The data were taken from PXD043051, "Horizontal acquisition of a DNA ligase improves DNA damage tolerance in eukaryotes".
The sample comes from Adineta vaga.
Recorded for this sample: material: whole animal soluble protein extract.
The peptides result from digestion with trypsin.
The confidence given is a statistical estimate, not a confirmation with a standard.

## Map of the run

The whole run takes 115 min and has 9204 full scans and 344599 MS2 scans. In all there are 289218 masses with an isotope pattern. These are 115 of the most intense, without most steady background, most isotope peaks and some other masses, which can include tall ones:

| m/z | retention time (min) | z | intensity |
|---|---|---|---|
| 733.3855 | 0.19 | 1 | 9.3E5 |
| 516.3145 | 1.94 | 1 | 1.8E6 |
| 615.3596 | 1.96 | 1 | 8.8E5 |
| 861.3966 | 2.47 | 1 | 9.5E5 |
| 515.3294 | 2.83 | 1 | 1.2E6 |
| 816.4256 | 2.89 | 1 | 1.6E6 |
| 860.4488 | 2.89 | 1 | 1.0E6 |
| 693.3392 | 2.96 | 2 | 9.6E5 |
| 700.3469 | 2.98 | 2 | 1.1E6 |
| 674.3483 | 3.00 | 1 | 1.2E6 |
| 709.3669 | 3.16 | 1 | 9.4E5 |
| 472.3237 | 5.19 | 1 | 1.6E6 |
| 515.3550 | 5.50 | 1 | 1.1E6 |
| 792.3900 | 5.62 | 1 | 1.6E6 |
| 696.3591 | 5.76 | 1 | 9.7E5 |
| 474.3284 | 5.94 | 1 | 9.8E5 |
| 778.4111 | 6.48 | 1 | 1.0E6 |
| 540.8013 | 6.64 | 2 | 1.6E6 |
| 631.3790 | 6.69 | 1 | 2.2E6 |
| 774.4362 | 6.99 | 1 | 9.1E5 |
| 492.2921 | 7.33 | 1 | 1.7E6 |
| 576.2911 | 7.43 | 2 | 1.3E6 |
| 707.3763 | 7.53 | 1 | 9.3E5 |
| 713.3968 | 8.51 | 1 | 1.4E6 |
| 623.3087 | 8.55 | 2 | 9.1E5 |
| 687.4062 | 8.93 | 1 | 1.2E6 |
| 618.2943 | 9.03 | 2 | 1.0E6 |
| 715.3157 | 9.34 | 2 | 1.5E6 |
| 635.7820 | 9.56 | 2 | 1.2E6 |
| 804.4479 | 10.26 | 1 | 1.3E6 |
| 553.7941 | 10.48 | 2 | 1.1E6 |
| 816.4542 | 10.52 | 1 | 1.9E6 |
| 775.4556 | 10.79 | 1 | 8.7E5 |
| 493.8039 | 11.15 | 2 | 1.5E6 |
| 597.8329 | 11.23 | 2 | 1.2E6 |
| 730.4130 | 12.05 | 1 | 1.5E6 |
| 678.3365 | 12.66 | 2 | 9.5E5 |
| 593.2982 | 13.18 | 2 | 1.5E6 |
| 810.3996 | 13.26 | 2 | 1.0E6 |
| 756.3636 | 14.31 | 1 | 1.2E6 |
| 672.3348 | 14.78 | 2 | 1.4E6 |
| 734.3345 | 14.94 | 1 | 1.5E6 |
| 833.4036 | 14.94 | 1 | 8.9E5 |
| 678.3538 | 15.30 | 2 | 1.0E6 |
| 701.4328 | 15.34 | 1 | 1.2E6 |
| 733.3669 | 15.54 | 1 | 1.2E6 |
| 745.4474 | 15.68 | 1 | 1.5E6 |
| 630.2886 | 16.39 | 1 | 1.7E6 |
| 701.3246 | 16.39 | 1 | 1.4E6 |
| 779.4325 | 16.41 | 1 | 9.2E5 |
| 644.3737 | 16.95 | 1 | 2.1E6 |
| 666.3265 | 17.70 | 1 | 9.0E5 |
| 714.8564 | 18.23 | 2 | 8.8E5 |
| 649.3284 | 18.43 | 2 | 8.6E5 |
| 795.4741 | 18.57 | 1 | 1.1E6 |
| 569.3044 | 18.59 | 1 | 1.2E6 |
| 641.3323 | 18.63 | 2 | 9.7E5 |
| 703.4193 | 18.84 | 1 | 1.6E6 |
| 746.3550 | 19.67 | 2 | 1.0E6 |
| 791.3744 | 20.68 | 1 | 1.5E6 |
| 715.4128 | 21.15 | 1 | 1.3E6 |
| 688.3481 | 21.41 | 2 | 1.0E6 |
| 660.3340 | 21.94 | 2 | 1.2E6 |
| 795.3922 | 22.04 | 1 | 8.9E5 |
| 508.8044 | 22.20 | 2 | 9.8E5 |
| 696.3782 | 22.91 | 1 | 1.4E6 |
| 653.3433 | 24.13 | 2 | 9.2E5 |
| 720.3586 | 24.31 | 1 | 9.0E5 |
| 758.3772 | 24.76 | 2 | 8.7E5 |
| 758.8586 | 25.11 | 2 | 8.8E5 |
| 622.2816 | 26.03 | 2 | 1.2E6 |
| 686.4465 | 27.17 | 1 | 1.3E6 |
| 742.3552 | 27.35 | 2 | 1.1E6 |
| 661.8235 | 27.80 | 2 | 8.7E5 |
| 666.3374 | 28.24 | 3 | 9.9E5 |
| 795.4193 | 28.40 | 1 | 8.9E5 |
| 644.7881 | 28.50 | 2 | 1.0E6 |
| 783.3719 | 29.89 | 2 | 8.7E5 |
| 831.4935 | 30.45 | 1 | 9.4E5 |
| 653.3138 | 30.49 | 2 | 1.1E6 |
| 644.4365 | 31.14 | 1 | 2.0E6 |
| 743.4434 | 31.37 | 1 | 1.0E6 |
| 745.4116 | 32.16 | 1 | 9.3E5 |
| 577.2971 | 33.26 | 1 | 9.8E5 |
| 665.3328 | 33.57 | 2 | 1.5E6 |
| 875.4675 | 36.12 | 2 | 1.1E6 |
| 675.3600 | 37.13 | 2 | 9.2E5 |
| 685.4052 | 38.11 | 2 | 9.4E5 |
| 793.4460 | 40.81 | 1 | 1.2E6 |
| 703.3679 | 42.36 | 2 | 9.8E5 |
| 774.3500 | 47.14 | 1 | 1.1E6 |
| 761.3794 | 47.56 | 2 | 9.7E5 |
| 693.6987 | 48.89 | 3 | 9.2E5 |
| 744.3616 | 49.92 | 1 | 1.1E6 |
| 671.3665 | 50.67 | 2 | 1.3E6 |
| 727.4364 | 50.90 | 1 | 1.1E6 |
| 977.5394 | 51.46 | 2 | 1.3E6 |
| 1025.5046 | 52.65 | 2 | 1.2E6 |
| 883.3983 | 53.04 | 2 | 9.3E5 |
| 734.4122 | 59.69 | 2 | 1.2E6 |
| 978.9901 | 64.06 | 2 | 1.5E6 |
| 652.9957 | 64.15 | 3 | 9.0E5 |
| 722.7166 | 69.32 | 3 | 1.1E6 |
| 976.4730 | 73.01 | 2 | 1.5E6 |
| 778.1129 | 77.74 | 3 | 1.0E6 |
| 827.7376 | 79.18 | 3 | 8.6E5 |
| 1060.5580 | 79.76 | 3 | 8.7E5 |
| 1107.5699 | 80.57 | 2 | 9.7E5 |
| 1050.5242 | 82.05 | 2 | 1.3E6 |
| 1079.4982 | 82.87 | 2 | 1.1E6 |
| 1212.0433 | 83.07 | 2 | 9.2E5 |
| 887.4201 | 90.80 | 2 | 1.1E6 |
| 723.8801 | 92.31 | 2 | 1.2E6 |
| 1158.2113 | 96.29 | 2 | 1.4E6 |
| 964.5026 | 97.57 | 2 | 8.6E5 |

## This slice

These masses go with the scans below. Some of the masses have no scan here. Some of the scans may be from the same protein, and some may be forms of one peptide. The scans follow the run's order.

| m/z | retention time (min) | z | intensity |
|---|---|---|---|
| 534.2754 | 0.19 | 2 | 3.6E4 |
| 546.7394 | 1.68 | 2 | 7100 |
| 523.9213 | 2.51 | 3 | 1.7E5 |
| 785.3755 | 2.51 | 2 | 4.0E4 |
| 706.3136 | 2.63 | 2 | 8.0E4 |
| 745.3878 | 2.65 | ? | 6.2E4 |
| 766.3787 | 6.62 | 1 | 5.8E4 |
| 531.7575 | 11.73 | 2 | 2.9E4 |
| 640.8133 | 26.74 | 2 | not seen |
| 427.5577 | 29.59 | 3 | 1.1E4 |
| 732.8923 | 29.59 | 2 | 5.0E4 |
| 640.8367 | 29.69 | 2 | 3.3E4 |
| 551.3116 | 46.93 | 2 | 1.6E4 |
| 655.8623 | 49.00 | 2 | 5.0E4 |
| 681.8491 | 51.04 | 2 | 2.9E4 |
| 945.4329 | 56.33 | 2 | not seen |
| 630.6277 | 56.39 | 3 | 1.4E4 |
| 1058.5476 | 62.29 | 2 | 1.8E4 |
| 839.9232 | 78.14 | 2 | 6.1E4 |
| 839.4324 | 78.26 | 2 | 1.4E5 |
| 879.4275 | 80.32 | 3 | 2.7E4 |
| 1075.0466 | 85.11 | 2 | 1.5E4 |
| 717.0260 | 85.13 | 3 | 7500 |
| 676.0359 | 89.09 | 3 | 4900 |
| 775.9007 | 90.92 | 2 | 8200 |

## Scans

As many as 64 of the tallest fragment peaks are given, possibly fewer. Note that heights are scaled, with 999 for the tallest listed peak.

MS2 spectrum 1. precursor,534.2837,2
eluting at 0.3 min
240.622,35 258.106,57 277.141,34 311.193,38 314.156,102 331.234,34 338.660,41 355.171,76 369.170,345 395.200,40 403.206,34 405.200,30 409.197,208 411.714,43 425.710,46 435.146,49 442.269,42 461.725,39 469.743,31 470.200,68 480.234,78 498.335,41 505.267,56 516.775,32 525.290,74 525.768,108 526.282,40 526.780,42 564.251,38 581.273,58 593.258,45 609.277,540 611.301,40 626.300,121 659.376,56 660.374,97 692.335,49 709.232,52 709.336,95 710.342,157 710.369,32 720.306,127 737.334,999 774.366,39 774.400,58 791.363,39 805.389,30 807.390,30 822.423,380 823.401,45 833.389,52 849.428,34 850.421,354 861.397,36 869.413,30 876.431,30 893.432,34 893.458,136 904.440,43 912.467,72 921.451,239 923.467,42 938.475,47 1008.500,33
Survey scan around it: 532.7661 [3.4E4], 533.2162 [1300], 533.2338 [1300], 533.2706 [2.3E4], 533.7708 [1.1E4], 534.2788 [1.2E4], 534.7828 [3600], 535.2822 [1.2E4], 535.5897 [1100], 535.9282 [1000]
ID: RHDAEQIAK - 0.99
Protein: Mitochondrial ATPase inhibitor (IZO911_LOCUS28130, A0A819S9Q8, Adineta steineri)
Labelled peaks: b4²⁺ (240.622); b2-NH3 (277.141); y3 (331.234); b6²⁺ (369.170); b3 (409.197); b7²⁺ (425.710); y4-NH3 (442.269); b4 (480.234); p-NH3²⁺ (525.768); b5 (609.277); y6 (659.376); a6 (709.336); b6-NH3 (720.306); b6 (737.334); y7 (774.400); a7 (822.423); b7-NH3 (833.389); b7 (850.421); y8-H2O (893.458); b8-NH3 (904.440); b8 (921.451)

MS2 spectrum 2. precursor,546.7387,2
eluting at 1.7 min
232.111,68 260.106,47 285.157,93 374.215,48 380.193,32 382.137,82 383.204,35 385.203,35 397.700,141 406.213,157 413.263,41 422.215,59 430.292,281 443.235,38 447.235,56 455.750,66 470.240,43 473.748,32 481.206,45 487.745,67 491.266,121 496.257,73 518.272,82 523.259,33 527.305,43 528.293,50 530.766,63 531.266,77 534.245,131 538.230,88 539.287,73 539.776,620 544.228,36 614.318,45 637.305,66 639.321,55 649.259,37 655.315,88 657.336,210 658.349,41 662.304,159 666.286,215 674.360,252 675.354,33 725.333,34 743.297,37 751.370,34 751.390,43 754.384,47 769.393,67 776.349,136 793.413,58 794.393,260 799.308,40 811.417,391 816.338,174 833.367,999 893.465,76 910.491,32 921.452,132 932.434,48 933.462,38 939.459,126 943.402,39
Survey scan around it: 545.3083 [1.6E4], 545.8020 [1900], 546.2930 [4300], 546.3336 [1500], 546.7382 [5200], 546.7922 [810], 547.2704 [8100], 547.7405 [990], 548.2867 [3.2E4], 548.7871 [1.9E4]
ID: C(cam)VGNQC(cam)AQR - 0.99
Protein: FAS-associated factor 1 (XAT740_LOCUS16530, A0A814LIK5, Adineta ricciae)
Labelled peaks: a2 (232.111); b2 (260.106); y3 (374.215); y4 (534.245); y5 (662.304); y6 (776.349); y7-NH3 (816.338); y7 (833.367); y8 (932.434)

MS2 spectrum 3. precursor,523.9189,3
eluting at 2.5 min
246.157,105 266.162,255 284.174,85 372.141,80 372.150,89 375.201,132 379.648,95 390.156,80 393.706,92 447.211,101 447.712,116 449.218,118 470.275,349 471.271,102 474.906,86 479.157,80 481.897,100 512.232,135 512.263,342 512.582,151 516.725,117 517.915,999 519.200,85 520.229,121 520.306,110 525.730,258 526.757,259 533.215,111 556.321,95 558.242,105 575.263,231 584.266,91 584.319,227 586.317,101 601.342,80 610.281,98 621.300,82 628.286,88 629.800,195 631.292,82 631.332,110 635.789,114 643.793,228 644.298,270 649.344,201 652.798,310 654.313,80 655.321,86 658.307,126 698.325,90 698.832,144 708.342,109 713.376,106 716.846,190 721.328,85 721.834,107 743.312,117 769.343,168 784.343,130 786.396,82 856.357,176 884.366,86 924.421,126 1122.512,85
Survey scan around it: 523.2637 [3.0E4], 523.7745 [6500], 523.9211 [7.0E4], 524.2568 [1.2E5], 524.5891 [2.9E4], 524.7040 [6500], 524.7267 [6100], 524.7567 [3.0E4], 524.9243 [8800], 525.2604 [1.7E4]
ID: RAIENQNDDHEAR at M+2 - 0.99
Protein: Dynein axonemal heavy chain 7 (EDS130_LOCUS5955, A0A813U8H9, Adineta ricciae)
Labelled peaks: y2 (246.157); y3 (375.201); b4 (470.275); y4 (512.263); b9-NH3²⁺ (520.229); a5 (556.321); b5 (584.319); y7 (856.357); b8-NH3 (924.421)

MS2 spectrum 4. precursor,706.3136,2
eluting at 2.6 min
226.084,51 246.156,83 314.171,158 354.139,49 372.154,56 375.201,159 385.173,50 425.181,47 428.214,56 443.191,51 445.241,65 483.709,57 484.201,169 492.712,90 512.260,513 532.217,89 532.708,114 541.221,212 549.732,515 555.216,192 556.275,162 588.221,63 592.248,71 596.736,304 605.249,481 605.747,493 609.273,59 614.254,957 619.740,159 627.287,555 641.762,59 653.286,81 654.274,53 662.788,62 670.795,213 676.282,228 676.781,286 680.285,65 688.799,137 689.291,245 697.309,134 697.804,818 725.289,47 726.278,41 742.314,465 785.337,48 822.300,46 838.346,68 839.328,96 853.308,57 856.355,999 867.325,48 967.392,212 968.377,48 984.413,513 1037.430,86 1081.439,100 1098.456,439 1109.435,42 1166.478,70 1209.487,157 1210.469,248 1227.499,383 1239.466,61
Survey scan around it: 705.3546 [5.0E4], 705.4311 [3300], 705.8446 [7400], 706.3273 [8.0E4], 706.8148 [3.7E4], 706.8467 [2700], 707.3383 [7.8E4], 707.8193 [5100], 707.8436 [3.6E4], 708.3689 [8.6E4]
ID: AIENQNDDHEAR - 0.99
Protein: Dynein axonemal heavy chain 7 (EDS130_LOCUS5955, A0A813U8H9, Adineta ricciae)
Labelled peaks: y2 (246.156); b3 (314.171); internal ENQ-H2O (354.139); internal ENQ (372.154); y3 (375.201); b4 (428.214); y8-H2O²⁺ (483.709); y8-NH3²⁺ (484.201); y8²⁺ (492.712); y4 (512.260); y9-NH3²⁺ (541.221); y9²⁺ (549.732); b5 (556.275); y10-H2O²⁺ (605.249); y10-NH3²⁺ (605.747); y5-H2O (609.273); y10²⁺ (614.254); y5 (627.287); b6-NH3 (653.286); y11²⁺ (670.795); p-H2O²⁺ (697.309); p-NH3²⁺ (697.804); y6-NH3 (725.289); y6 (742.314); b7 (785.337); y7-H2O (838.346); y7-NH3 (839.328); y7 (856.355); y8-NH3 (967.392); y8 (984.413); b9 (1037.430); y9-NH3 (1081.439); y9 (1098.456); b10 (1166.478); y10-H2O (1209.487); y10-NH3 (1210.469); y10 (1227.499)

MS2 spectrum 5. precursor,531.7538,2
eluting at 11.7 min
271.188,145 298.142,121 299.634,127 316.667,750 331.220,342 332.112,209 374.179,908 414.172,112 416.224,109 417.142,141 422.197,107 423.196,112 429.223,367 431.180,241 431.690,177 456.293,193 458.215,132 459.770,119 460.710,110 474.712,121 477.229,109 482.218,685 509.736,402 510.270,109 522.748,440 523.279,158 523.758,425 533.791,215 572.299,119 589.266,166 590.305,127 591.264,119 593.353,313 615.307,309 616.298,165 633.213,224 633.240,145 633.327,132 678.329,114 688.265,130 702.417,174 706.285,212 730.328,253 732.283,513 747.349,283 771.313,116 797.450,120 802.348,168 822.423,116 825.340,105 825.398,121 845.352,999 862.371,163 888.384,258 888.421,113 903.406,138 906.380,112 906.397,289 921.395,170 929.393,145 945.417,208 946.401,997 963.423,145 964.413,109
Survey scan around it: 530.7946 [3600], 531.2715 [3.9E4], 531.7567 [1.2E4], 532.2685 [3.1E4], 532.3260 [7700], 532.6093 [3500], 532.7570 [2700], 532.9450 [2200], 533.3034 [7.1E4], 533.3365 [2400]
ID: VTDDWDRR - 0.99
Protein: Dynein axonemal heavy chain 7 (EDS130_LOCUS5955, A0A813U8H9, Adineta ricciae)
Labelled peaks: b3-H2O (298.142); y4²⁺ (316.667); y2 (331.220); y5²⁺ (374.179); internal DDW (417.142); y3-NH3 (429.223); b4 (431.180); y6²⁺ (431.690); internal WDR (458.215); y7²⁺ (482.218); p-H2O²⁺ (522.748); y4-NH3 (615.307); y5-NH3 (730.328); b6 (732.283); y5 (747.349); y6-NH3 (845.352); y6 (862.371); b7 (888.384); y7-H2O (945.417); y7-NH3 (946.401); y7 (963.423)

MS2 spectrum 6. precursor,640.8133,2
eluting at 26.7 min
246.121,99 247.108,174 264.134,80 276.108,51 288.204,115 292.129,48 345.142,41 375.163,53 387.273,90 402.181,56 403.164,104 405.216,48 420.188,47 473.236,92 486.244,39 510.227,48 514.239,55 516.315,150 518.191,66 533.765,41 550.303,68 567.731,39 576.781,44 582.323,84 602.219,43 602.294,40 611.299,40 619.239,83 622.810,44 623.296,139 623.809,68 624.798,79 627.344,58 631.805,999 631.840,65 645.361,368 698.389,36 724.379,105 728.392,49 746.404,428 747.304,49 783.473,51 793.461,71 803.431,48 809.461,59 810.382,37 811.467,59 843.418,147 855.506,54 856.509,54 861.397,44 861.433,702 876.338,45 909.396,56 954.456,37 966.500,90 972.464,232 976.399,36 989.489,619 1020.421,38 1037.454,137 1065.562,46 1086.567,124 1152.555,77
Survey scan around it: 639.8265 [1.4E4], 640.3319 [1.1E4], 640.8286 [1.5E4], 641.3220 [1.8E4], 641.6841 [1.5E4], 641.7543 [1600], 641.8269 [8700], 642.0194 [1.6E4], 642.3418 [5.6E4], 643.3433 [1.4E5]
ID: QYQDTEEVIR - 0.99
Protein: Phosphatidate cytidylyltransferase, mitochondrial (XAT740_LOCUS60385, A0A816H0Q8, Adineta ricciae)
Labelled peaks: a2 (264.134); y2 (288.204); b2 (292.129); internal QDT (345.142); y3 (387.273); b3-H2O (402.181); b3-NH3 (403.164); b3 (420.188); y8-H2O²⁺ (486.244); y4 (516.315); b4-NH3 (518.191); y9²⁺ (576.781); b5-NH3 (619.239); y5-H2O (627.344); p-H2O²⁺ (631.805); y5 (645.361); y6-H2O (728.392); y6 (746.404); y7-H2O (843.418); y7 (861.433); b7-H2O (876.338); y8-NH3 (972.464); b8-NH3 (976.399); y8 (989.489); y9 (1152.555)

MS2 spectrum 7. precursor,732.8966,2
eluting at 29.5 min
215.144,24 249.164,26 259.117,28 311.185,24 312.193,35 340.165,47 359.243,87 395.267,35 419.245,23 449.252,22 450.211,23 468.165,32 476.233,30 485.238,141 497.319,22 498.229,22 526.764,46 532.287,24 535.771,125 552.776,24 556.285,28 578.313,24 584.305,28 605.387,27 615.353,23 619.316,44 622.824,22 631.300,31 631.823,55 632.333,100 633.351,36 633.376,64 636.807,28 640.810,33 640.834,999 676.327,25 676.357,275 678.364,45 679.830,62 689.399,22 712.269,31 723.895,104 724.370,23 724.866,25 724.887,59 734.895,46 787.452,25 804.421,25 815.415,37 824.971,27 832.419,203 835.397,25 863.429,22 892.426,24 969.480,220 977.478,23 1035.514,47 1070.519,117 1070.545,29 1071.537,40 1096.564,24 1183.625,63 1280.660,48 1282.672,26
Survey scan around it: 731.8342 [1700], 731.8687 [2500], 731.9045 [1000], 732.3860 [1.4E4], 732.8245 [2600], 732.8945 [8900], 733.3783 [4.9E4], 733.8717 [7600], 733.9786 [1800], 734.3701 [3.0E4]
ID: LAPLTHTQEDLAR - 0.99
Protein: Dynein axonemal heavy chain 7 (EDS130_LOCUS5955, A0A813U8H9, Adineta ricciae)
Labelled peaks: internal PLT (312.193); internal THT (340.165); y3 (359.243); b4 (395.267); internal PLTH (449.252); y8-H2O²⁺ (476.233); y8²⁺ (485.238); y9-H2O²⁺ (526.764); y9²⁺ (535.771); b6-H2O (615.353); y11-H2O²⁺ (631.823); y11-NH3²⁺ (632.333); b6 (633.376); y11²⁺ (640.834); y12²⁺ (676.357); internal PLTHTQ (678.364); p-H2O²⁺ (723.895); p-NH3²⁺ (724.370); p-NH3²⁺ isotope (724.866); y7 (832.419); y8 (969.480); y9 (1070.519); y10 (1183.625); y11 (1280.660)

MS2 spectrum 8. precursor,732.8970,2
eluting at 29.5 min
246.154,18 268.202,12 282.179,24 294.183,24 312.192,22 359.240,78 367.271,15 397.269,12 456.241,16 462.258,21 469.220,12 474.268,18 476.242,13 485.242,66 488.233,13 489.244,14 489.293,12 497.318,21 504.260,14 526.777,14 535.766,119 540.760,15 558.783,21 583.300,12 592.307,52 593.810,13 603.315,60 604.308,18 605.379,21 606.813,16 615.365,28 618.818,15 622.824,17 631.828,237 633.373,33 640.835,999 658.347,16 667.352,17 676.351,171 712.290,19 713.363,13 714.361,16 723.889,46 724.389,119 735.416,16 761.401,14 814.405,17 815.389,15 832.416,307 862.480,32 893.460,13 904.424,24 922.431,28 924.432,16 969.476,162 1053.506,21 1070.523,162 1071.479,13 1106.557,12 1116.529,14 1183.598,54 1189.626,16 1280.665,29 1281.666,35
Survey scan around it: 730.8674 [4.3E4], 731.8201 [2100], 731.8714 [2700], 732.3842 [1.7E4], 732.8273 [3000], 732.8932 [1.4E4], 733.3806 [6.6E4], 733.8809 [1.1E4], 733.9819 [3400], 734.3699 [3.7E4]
The same precursor as scan 7 and at about the same time. Recurring here: scan 7's y7, y8, y8²⁺, y9, y9²⁺, y11, y11²⁺ and y12²⁺.
ID: LAPLTHTQEDLAR - 0.99
Protein: Dynein axonemal heavy chain 7 (EDS130_LOCUS5955, A0A813U8H9, Adineta ricciae)
Labelled peaks: y2 (246.154); b3 (282.179); internal PLT-H2O (294.183); internal PLT (312.192); y3 (359.240); y4 (474.268); y8-H2O²⁺ (476.242); y8²⁺ (485.242); y9²⁺ (535.766); y10-H2O²⁺ (583.300); y10²⁺ (592.307); y5 (603.315); a6 (605.379); b6-H2O (615.365); y11-H2O²⁺ (631.828); b6 (633.373); y11²⁺ (640.835); y12-H2O²⁺ (667.352); y12²⁺ (676.351); y6-H2O (713.363); p-H2O²⁺ (723.889); p-NH3²⁺ (724.389); y7-H2O (814.405); y7-NH3 (815.389); y7 (832.416); b8 (862.480); y8 (969.476); y9-NH3 (1053.506); y9 (1070.523); b10 (1106.557); y10 (1183.598); y11 (1280.665); y11 isotope (1281.666)

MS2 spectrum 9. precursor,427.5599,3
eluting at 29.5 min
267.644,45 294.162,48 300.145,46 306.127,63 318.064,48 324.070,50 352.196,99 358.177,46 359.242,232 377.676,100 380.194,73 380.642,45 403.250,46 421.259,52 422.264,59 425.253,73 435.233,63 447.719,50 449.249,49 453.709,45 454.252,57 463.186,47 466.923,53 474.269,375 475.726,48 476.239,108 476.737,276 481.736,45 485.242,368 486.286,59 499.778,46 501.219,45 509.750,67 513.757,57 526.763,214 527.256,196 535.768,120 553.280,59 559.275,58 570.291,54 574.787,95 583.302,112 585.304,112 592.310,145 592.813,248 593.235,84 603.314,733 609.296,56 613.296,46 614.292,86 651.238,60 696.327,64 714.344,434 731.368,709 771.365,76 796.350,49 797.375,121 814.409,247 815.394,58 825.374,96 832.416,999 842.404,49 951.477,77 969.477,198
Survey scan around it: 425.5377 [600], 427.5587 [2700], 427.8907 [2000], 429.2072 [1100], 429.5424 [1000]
Compared with scan 7, the neutral mass is about 184.12 Da lighter. The two peak together, so the shorter may have broken off the longer in the ion source. The peaks in common include scan 7's y3, y7, y8, y8²⁺ and y9²⁺. Moved by the same mass: that scan's b6 to 449.249 (b4 here).
ID: PLTHTQEDLAR - 0.99
Protein: Dynein axonemal heavy chain 7 (EDS130_LOCUS5955, A0A813U8H9, Adineta ricciae)
Labelled peaks: internal LTH (352.196); y3 (359.242); a4 (421.259); b4 (449.249); y4 (474.269); y8-H2O²⁺ (476.239); y8²⁺ (485.242); b9-NH3²⁺ (509.750); y9-H2O²⁺ (526.763); y9-NH3²⁺ (527.256); y9²⁺ (535.768); y10-H2O²⁺ (583.302); y5-H2O (585.304); y10²⁺ (592.310); y5 (603.314); y6-NH3 (714.344); y6 (731.368); y7-H2O (814.409); y7-NH3 (815.394); y7 (832.416); y8-H2O (951.477); y8 (969.477)

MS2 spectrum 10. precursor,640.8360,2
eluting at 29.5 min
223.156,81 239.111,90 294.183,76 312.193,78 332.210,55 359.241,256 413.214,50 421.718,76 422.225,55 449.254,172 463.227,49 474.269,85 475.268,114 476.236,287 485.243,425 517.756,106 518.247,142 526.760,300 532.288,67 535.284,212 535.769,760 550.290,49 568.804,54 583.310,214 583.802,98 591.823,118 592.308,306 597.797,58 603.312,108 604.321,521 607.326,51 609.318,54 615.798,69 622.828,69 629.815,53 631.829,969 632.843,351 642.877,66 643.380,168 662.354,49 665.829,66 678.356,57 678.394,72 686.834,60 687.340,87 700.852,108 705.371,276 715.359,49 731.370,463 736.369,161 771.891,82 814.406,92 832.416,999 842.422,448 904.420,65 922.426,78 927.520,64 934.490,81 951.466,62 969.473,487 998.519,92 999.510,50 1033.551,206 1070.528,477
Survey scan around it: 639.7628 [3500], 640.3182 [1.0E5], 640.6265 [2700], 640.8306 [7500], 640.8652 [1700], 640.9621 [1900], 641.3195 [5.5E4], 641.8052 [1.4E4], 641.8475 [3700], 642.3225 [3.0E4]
The same neutral mass as scan 9, in a different charge state and at about the same time. Recurring here: scan 9's y4, y5, y6, y7, y8, y8²⁺, y9²⁺ and y10²⁺.
ID: PLTHTQEDLAR - 0.99
Protein: Dynein axonemal heavy chain 7 (EDS130_LOCUS5955, A0A813U8H9, Adineta ricciae)
Labelled peaks: b3-H2O (294.183); b3 (312.193); y3 (359.241); b4 (449.254); y4 (474.269); y8-H2O²⁺ (476.236); y8²⁺ (485.243); y9-H2O²⁺ (526.760); b5-H2O (532.288); y9²⁺ (535.769); y10-H2O²⁺ (583.310); y10-NH3²⁺ (583.802); y10²⁺ (592.308); y5 (603.312); p-H2O²⁺ (631.829); b6 (678.356); y6 (731.370); y7-H2O (814.406); y7 (832.416); b8-H2O (904.420); b8 (922.426); y8-H2O (951.466); y8 (969.473); y9 (1070.528)

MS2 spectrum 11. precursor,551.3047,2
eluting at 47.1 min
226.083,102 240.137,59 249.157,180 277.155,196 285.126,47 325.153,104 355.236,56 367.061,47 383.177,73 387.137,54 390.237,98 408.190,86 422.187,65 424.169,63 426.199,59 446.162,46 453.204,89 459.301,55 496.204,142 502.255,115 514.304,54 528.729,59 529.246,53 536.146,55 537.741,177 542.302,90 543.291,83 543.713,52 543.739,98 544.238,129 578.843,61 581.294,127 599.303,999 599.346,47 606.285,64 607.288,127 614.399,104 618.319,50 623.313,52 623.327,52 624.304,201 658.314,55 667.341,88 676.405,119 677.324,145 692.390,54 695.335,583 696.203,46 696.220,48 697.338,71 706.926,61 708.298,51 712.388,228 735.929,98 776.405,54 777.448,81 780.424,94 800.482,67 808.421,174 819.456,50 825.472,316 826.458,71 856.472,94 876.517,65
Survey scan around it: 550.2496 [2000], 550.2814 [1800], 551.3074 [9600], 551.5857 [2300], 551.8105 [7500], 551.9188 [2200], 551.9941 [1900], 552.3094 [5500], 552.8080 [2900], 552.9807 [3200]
ID: QD(-h2o)VTPTAIFK - 0.85
Protein: Phosphatidate cytidylyltransferase, mitochondrial (XAT740_LOCUS60385, A0A816H0Q8, Adineta ricciae)
Labelled peaks: b2 (226.083); y2-NH3 (277.155); b3 (325.153); y3-NH3 (390.237); b4-H2O (408.190); b4 (426.199); p-H2O²⁺ (542.302); b6-H2O (606.285); b6 (624.304); a7 (667.341); y6 (676.405); b7-H2O (677.324); b7 (695.335); y7 (777.448); a8 (780.424); b8 (808.421); y8 (876.517)

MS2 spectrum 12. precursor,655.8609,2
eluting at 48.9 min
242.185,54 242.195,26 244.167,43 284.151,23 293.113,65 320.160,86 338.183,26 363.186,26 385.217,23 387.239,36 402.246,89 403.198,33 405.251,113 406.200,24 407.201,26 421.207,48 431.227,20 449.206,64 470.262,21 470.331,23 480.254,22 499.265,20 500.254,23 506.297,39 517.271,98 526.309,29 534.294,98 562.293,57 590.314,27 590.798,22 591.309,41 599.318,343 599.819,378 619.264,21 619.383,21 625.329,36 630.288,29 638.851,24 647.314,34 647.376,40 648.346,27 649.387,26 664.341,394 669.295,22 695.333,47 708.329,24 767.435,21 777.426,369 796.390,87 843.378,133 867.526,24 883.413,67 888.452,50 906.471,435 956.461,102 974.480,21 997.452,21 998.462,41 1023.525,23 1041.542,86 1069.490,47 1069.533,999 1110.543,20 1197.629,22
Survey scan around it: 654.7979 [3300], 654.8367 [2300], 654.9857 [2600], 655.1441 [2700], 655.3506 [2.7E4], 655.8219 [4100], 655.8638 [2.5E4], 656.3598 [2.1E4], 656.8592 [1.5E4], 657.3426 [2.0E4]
ID: unidentified

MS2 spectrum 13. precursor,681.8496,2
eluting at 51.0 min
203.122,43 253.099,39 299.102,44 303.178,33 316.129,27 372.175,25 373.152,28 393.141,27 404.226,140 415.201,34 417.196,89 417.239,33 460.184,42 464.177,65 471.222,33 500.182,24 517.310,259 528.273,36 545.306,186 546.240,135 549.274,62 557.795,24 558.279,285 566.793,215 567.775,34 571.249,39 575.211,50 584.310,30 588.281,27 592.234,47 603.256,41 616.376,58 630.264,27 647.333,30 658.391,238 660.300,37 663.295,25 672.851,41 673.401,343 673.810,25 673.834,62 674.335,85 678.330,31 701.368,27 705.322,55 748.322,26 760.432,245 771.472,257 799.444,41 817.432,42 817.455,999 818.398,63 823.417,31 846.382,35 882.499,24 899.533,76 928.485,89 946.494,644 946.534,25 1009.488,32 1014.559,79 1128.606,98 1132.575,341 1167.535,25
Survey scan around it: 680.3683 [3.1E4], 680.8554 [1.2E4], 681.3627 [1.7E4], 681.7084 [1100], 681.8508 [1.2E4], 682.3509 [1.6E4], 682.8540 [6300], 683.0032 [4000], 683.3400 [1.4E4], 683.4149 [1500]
ID: AYNDQLLQLER - 0.90
Protein: Uncharacterized protein (IZO911_LOCUS42565, A0A815PWJ8, Adineta steineri)
Labelled peaks: internal YND (393.141); y3 (417.239); b4 (464.177); internal NDQL (471.222); y4-NH3 (528.273); y4 (545.306); b5-NH3 (575.211); b5 (592.234); y5 (658.391); p-H2O²⁺ (672.851); b6 (705.322); y6 (771.472); b7 (818.398); y7-NH3 (882.499); y7 (899.533); y8 (1014.559); y9 (1128.606)

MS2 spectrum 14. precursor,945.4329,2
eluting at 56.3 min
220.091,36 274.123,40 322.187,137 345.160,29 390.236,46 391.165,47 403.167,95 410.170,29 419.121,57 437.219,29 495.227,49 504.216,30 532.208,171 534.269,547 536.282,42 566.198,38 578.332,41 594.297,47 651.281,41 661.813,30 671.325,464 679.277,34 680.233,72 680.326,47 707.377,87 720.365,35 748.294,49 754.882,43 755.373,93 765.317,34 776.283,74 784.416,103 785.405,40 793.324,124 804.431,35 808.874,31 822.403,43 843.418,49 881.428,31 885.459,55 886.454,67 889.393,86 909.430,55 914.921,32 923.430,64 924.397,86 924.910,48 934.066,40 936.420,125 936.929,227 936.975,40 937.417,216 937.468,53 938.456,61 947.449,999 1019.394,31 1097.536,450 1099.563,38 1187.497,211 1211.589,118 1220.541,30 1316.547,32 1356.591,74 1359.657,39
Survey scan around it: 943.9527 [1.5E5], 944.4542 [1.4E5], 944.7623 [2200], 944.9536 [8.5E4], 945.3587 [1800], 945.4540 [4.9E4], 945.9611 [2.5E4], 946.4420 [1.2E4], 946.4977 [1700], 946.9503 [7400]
ID: IC(cam)EEFNPDTIHPDFR - 0.99
Protein: Dynein axonemal heavy chain 7 (EDS130_LOCUS5955, A0A813U8H9, Adineta ricciae)
Labelled peaks: b2 (274.123); y2 (322.187); internal EFN (391.165); b3 (403.167); internal C(cam)EE (419.121); y3 (437.219); a4 (504.216); b4 (532.208); y4 (534.269); a5 (651.281); y5 (671.325); b5 (679.277); b6-NH3 (776.283); y6 (784.416); b6 (793.324); y13²⁺ (808.874); y7 (885.459); p-H2O²⁺ (936.420); p-NH3²⁺ (936.929); y9 (1097.536); y10 (1211.589); b11 (1356.591)

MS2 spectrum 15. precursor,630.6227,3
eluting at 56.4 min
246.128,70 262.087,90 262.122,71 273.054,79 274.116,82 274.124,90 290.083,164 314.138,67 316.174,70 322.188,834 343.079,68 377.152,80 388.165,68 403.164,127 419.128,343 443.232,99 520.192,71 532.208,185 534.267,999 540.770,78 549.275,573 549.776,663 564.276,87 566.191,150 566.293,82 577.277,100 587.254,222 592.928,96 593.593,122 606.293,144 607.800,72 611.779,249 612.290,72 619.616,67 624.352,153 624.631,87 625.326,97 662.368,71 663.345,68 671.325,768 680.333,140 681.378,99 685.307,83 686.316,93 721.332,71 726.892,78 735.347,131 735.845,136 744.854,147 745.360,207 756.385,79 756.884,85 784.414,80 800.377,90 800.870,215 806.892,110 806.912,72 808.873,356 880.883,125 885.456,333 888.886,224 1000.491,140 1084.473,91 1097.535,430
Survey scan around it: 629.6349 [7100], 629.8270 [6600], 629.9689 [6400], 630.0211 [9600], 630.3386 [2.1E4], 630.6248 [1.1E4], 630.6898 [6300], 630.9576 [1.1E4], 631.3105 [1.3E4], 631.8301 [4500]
The same neutral mass as scan 14, at another charge and at about the same time. The peaks in common include that scan's b4, y2, y4, y5, y6, y7, y9 and y13²⁺.
ID: IC(cam)EEFNPDTIHPDFR - 0.99
Protein: Dynein axonemal heavy chain 7 (EDS130_LOCUS5955, A0A813U8H9, Adineta ricciae)
Labelled peaks: a2 (246.128); internal C(cam)E-CO (262.087); b2 (274.124); internal C(cam)E (290.083); y2 (322.188); b3 (403.164); y7²⁺ (443.232); b4 (532.208); y4 (534.267); y9²⁺ (549.275); y9²⁺ isotope (549.776); internal PDTIH (564.276); internal C(cam)EEF (566.191); y14³⁺ (592.928); y10²⁺ (606.293); y5 (671.325); y12-H2O²⁺ (735.347); y12-NH3²⁺ (735.845); y6 (784.414); y13²⁺ (808.873); y7 (885.456); y14²⁺ (888.886); y8 (1000.491); y9 (1097.535)

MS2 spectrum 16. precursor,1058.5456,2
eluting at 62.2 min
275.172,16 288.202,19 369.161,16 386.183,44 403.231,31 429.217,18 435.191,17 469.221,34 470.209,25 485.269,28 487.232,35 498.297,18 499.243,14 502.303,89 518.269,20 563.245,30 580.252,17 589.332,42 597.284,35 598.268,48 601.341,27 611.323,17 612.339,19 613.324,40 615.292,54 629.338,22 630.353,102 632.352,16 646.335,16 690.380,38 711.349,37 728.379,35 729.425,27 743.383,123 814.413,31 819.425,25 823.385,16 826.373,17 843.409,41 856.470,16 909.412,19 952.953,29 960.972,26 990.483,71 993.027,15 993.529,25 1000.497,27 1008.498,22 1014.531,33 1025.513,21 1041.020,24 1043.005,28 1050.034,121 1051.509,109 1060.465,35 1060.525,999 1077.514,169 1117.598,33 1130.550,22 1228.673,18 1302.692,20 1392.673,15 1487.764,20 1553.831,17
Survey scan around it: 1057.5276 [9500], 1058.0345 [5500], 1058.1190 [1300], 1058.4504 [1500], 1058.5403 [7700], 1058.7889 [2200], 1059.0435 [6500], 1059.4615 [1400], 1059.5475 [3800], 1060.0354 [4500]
ID: MPSLSLGQGQGPYAVQNIQK - 0.90
Protein: Dynein axonemal heavy chain 7 (EDS130_LOCUS5955, A0A813U8H9, Adineta ricciae)
Labelled peaks: y2 (275.172); b4 (429.217); y4-NH3 (485.269); y4 (502.303); a6 (601.341); b6-H2O (611.323); y5-NH3 (613.324); b6 (629.338); y5 (630.353); y6 (729.425); b8 (814.413); y19²⁺ (993.027); y19²⁺ isotope (993.529); p-NH3²⁺ (1050.034); y10 (1117.598); y12 (1302.692); y14 (1487.764)

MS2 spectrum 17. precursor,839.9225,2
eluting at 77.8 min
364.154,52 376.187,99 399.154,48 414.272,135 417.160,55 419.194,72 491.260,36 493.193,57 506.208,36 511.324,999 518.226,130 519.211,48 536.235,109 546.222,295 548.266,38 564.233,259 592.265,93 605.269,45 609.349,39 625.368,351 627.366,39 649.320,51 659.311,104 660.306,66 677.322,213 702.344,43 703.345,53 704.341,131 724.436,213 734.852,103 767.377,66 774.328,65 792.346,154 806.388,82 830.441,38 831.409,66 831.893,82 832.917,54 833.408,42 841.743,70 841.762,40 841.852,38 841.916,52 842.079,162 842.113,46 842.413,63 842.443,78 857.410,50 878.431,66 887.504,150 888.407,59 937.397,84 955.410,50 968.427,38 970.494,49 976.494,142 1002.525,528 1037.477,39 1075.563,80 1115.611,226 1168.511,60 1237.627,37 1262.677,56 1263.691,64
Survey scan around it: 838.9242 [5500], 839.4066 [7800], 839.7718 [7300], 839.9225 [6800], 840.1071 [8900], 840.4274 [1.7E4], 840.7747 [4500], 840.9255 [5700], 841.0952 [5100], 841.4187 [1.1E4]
ID: EATDFLDYVNPPIGK - 0.99
Protein: Dynein axonemal heavy chain 7 (EDS130_LOCUS5955, A0A813U8H9, Adineta ricciae) (or a close relative)
Labelled peaks: internal DFL (376.187); b4-H2O (399.154); y4 (414.272); b4 (417.160); y5 (511.324); a5 (536.235); b5-H2O (546.222); b5 (564.233); y6 (625.368); a6 (649.320); b6-H2O (659.311); b6 (677.322); y7 (724.436); b7-H2O (774.328); b7 (792.346); p-NH3²⁺ (831.409); y8 (887.504); b8-H2O (937.397); b8 (955.410); y9 (1002.525); y10 (1115.611); b10 (1168.511); y11 (1262.677); y11 isotope (1263.691)
Likely also present: WVDGFVVAVEADSSAK (2+, m/z 840.42): b5 (605.269); b6 (704.341); y8 (806.388); y10 (976.494); y11 (1075.563)

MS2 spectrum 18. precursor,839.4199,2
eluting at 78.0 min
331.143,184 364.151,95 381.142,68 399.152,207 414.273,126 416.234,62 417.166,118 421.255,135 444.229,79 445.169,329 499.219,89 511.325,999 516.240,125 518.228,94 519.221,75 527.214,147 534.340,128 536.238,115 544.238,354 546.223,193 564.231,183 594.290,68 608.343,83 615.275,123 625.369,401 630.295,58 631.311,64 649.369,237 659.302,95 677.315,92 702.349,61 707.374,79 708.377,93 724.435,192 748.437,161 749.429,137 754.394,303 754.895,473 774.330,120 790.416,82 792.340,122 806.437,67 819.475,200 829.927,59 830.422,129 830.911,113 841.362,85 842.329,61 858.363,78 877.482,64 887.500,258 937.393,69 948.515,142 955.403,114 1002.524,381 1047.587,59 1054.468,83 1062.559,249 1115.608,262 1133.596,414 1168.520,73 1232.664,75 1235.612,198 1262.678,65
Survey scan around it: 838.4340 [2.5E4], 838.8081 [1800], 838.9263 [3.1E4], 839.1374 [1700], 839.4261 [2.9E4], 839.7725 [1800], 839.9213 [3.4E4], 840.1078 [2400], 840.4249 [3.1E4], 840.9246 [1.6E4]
ID: EATNFLDYVNPPIGK - 0.90
Protein: Dynein axonemal heavy chain 7 (EDS130_LOCUS5955, A0A813U8H9, Adineta ricciae)
Labelled peaks: b4-NH3 (399.152); y4 (414.273); y5 (511.325); b5-NH3 (546.223); y6-NH3 (608.343); y6 (625.369); b6-NH3 (659.302); y7 (724.435); b7-NH3 (774.330); p-H2O²⁺ (830.422); p-NH3²⁺ (830.911); y8 (887.500); b8-NH3 (937.393); y9 (1002.524); y10 (1115.608); y11 (1262.678)

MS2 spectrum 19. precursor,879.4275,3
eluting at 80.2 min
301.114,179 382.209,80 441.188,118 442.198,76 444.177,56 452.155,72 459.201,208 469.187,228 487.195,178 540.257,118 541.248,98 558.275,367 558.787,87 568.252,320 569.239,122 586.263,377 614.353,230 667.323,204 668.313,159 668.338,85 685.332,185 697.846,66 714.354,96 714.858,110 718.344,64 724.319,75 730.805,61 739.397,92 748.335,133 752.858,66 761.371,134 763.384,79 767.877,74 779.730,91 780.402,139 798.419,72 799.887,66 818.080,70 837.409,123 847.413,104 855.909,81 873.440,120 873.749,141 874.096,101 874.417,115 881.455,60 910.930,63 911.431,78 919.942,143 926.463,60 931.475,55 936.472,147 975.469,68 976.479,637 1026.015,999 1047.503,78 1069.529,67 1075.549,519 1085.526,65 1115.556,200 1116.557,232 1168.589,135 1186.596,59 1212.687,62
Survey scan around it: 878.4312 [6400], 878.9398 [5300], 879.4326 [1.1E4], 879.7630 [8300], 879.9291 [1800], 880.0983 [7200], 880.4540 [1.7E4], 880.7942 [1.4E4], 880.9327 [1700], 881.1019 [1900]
ID: EGNWVVLQNC(cam)HLAPSWMPQLEK - 0.90
Protein: Dynein axonemal heavy chain 7 (EDS130_LOCUS5955, A0A813U8H9, Adineta ricciae)
Labelled peaks: b3 (301.114); a4 (459.201); b4-H2O (469.187); b4 (487.195); y9²⁺ (558.275); b5-H2O (568.252); b5-NH3 (569.239); b5 (586.263); y5 (614.353); b6-H2O (667.323); b6-NH3 (668.313); b6 (685.332); b13-NH3²⁺ (752.858); b13²⁺ (761.371); b7-H2O (780.402); b7 (798.419); y14²⁺ (855.909); p-NH3³⁺ (873.749); y15-H2O²⁺ (910.930); y15-NH3²⁺ (911.431); y15²⁺ (919.942); b8 (926.463); y7 (931.475); y16²⁺ (976.479); y17²⁺ (1026.015); y18²⁺ (1075.549); y9 (1115.556); y9 isotope (1116.557); y19²⁺ (1168.589); y10 (1186.596)

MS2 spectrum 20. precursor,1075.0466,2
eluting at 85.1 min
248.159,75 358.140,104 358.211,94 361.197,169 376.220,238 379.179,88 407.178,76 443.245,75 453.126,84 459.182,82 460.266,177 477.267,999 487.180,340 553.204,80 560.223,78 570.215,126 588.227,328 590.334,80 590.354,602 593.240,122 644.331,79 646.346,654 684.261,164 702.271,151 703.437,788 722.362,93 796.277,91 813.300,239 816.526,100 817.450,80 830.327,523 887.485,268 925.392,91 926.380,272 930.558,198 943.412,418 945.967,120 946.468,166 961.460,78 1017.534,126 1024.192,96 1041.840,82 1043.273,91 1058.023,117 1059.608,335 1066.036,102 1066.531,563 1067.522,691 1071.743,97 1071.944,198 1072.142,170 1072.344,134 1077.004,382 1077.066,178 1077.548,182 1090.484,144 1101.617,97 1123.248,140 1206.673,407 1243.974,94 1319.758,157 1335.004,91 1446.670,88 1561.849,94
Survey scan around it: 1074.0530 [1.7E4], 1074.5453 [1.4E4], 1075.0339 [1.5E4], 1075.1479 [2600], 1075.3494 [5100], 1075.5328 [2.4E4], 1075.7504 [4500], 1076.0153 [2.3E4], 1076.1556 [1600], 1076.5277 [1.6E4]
ID: DQNETNQLFENILLTQTK - 0.99
Protein: Dynein axonemal heavy chain 7 (EDS130_LOCUS5955, A0A813U8H9, Adineta ricciae)
Labelled peaks: y2 (248.159); b3 (358.140); y3-H2O (358.211); y3 (376.220); a4 (459.182); y4 (477.267); b4 (487.180); b5-H2O (570.215); b5 (588.227); y5 (590.354); b6-H2O (684.261); b6 (702.271); y6 (703.437); b7-NH3 (813.300); y7 (816.526); b7 (830.327); y15-H2O²⁺ (887.485); b8-H2O (925.392); b8-NH3 (926.380); y8 (930.558); b8 (943.412); y17²⁺ (1017.534); y9 (1059.608); p-H2O²⁺ (1066.036); p-NH3²⁺ (1066.531); b9 (1090.484); y10 (1206.673); y11 (1319.758); b12 (1446.670); y13 (1561.849)

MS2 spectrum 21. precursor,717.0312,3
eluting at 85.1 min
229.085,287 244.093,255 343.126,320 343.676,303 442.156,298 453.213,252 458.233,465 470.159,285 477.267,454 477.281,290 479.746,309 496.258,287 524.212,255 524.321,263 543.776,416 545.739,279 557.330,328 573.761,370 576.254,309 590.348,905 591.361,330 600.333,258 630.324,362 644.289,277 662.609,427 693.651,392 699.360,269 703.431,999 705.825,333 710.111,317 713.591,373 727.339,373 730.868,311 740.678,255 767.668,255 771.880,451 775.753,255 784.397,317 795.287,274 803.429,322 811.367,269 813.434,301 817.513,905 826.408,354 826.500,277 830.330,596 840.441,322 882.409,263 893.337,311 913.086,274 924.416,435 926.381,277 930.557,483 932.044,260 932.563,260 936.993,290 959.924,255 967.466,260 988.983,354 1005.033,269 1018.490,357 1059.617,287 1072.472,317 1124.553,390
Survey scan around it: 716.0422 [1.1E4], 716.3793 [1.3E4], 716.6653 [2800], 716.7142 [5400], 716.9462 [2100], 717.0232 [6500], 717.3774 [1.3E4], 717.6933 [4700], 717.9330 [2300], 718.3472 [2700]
The same neutral mass as scan 20, at another charge and at about the same time. The peaks in common include scan 20's b7, y4, y5, y6, y8 and y9.
ID: DQNETNQLFENILLTQTK - 0.90
Protein: Dynein axonemal heavy chain 7 (EDS130_LOCUS5955, A0A813U8H9, Adineta ricciae)
Labelled peaks: b2 (244.093); b4-NH3 (470.159); y4 (477.267); y5 (590.348); y6 (703.431); b7 (830.330); b8-NH3 (926.381); y8 (930.557); y9 (1059.617); b9-H2O (1072.472)

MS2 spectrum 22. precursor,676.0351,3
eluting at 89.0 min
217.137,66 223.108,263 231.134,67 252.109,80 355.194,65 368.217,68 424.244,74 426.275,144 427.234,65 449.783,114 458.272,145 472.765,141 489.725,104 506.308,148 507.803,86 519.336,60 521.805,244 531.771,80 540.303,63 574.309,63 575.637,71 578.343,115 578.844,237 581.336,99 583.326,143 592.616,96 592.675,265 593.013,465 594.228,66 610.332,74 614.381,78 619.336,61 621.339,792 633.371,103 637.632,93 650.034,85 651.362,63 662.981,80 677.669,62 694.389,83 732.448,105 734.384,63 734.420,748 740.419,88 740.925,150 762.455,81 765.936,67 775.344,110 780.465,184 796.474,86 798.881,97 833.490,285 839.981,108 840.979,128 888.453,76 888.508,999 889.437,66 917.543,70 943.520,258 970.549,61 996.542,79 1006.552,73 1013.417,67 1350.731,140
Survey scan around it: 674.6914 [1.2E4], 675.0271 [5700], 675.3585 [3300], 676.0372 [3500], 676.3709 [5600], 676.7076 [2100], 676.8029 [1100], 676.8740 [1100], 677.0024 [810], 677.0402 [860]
ID: SYPSLKPLGSYVLDFIAR - 0.99
Protein: Dynein axonemal heavy chain 7 (EDS130_LOCUS5955, A0A813U8H9, Adineta ricciae)
Labelled peaks: a2 (223.108); internal PSLK (426.275); y4 (506.308); y16³⁺ (592.675); y16³⁺ isotope (593.013); y5 (621.339); b13-H2O²⁺ (694.389); y6 (734.420); y14²⁺ (796.474); y7 (833.490); y15²⁺ (839.981); y16²⁺ (888.508); b9 (943.520); y8 (996.542); y12 (1350.731)

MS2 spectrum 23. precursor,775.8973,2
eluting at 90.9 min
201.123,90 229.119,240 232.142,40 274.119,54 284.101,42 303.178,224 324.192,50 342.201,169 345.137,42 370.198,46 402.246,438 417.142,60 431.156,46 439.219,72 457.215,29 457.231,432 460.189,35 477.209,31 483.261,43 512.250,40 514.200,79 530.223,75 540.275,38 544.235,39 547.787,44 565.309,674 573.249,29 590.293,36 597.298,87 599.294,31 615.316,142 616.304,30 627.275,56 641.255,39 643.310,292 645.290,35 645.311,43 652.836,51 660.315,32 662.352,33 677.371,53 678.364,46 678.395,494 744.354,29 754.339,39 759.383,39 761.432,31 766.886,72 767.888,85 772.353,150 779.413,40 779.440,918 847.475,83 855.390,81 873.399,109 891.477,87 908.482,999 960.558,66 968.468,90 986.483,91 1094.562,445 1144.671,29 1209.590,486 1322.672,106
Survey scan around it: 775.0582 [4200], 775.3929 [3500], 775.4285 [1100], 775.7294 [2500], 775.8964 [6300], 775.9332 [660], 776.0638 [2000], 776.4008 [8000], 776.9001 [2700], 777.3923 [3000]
ID: DLLDWETLYVAGR - 0.99
Protein: Phosphatidate cytidylyltransferase, mitochondrial (XAT740_LOCUS60385, A0A816H0Q8, Adineta ricciae)
Labelled peaks: a2 (201.123); b2 (229.119); y2 (232.142); y3 (303.178); b3-H2O (324.192); b3 (342.201); y4 (402.246); internal DWE (431.156); b4-H2O (439.219); b4 (457.231); y9²⁺ (547.787); y5 (565.309); a5 (615.316); b5 (643.310); y11-H2O²⁺ (652.836); y6 (678.395); a6 (744.354); b6-H2O (754.339); y7-H2O (761.432); p-H2O²⁺ (766.886); b6 (772.353); y7 (779.440); b7-H2O (855.390); b7 (873.399); y8 (908.482); b8-H2O (968.468); b8 (986.483); y9 (1094.562); y10 (1209.590); y11 (1322.672)

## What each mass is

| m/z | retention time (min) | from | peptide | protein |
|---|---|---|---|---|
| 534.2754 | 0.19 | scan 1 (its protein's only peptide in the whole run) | RHDAEQIAK | Mitochondrial ATPase inhibitor (A0A819S9Q8) (rests on one peptide) |
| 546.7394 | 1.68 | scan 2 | C(cam)VGNQC(cam)AQR | FAS-associated factor 1 (A0A814LIK5) |
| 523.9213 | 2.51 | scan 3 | RAIENQNDDHEAR at M+2 | Dynein axonemal heavy chain 7 (A0A813U8H9) |
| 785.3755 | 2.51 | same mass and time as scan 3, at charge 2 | RAIENQNDDHEAR at M+2 | Dynein axonemal heavy chain 7 (A0A813U8H9) |
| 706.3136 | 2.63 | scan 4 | AIENQNDDHEAR | Dynein axonemal heavy chain 7 (A0A813U8H9) |
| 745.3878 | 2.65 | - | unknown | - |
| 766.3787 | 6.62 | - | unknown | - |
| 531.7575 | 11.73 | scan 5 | VTDDWDRR | Dynein axonemal heavy chain 7 (A0A813U8H9) |
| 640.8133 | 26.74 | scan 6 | QYQDTEEVIR | Phosphatidate cytidylyltransferase, mitochondrial (A0A816H0Q8) |
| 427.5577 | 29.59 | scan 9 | PLTHTQEDLAR | Dynein axonemal heavy chain 7 (A0A813U8H9) |
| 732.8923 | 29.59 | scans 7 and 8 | LAPLTHTQEDLAR | Dynein axonemal heavy chain 7 (A0A813U8H9) |
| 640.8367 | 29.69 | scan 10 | PLTHTQEDLAR | Dynein axonemal heavy chain 7 (A0A813U8H9) |
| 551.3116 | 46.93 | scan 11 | QD(-h2o)VTPTAIFK | Phosphatidate cytidylyltransferase, mitochondrial (A0A816H0Q8) |
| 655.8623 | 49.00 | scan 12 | unknown | - |
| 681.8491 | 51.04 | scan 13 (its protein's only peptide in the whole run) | AYNDQLLQLER | Uncharacterized protein (A0A815PWJ8) (rests on one peptide) |
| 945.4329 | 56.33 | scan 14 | IC(cam)EEFNPDTIHPDFR | Dynein axonemal heavy chain 7 (A0A813U8H9) |
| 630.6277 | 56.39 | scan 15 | IC(cam)EEFNPDTIHPDFR | Dynein axonemal heavy chain 7 (A0A813U8H9) |
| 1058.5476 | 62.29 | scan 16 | MPSLSLGQGQGPYAVQNIQK | Dynein axonemal heavy chain 7 (A0A813U8H9) |
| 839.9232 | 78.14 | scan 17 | EATDFLDYVNPPIGK | Dynein axonemal heavy chain 7 (A0A813U8H9) (or a close relative) |
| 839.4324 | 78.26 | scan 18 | EATNFLDYVNPPIGK | Dynein axonemal heavy chain 7 (A0A813U8H9) |
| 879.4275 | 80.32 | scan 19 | EGNWVVLQNC(cam)HLAPSWMPQLEK | Dynein axonemal heavy chain 7 (A0A813U8H9) |
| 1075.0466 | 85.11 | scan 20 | DQNETNQLFENILLTQTK | Dynein axonemal heavy chain 7 (A0A813U8H9) |
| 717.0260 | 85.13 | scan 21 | DQNETNQLFENILLTQTK | Dynein axonemal heavy chain 7 (A0A813U8H9) |
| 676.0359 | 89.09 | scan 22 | SYPSLKPLGSYVLDFIAR | Dynein axonemal heavy chain 7 (A0A813U8H9) |
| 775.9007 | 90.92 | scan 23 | DLLDWETLYVAGR | Phosphatidate cytidylyltransferase, mitochondrial (A0A816H0Q8) |

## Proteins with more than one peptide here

- Scans 3, 4, 5, 7, 8, 9, 10, 14, 15, 16, 17, 18, 19, 20, 21 and 22: 12 peptides of Dynein axonemal heavy chain 7 (EDS130_LOCUS5955, A0A813U8H9, Adineta ricciae). These scans cover residues 3467-3486, 3490-3526, 3655-3662, 3728-3745, 3854-3871, 4045-4059, 4185-4197 and 4342-4354 of its 4363 residues. 1 of the peptides could also come from a close relative.
- Scans 6, 11 and 23: 3 peptides of Phosphatidate cytidylyltransferase, mitochondrial (XAT740_LOCUS60385, A0A816H0Q8, Adineta ricciae). These scans cover residues 124-136, 244-253 and 276-285 of its 382 residues.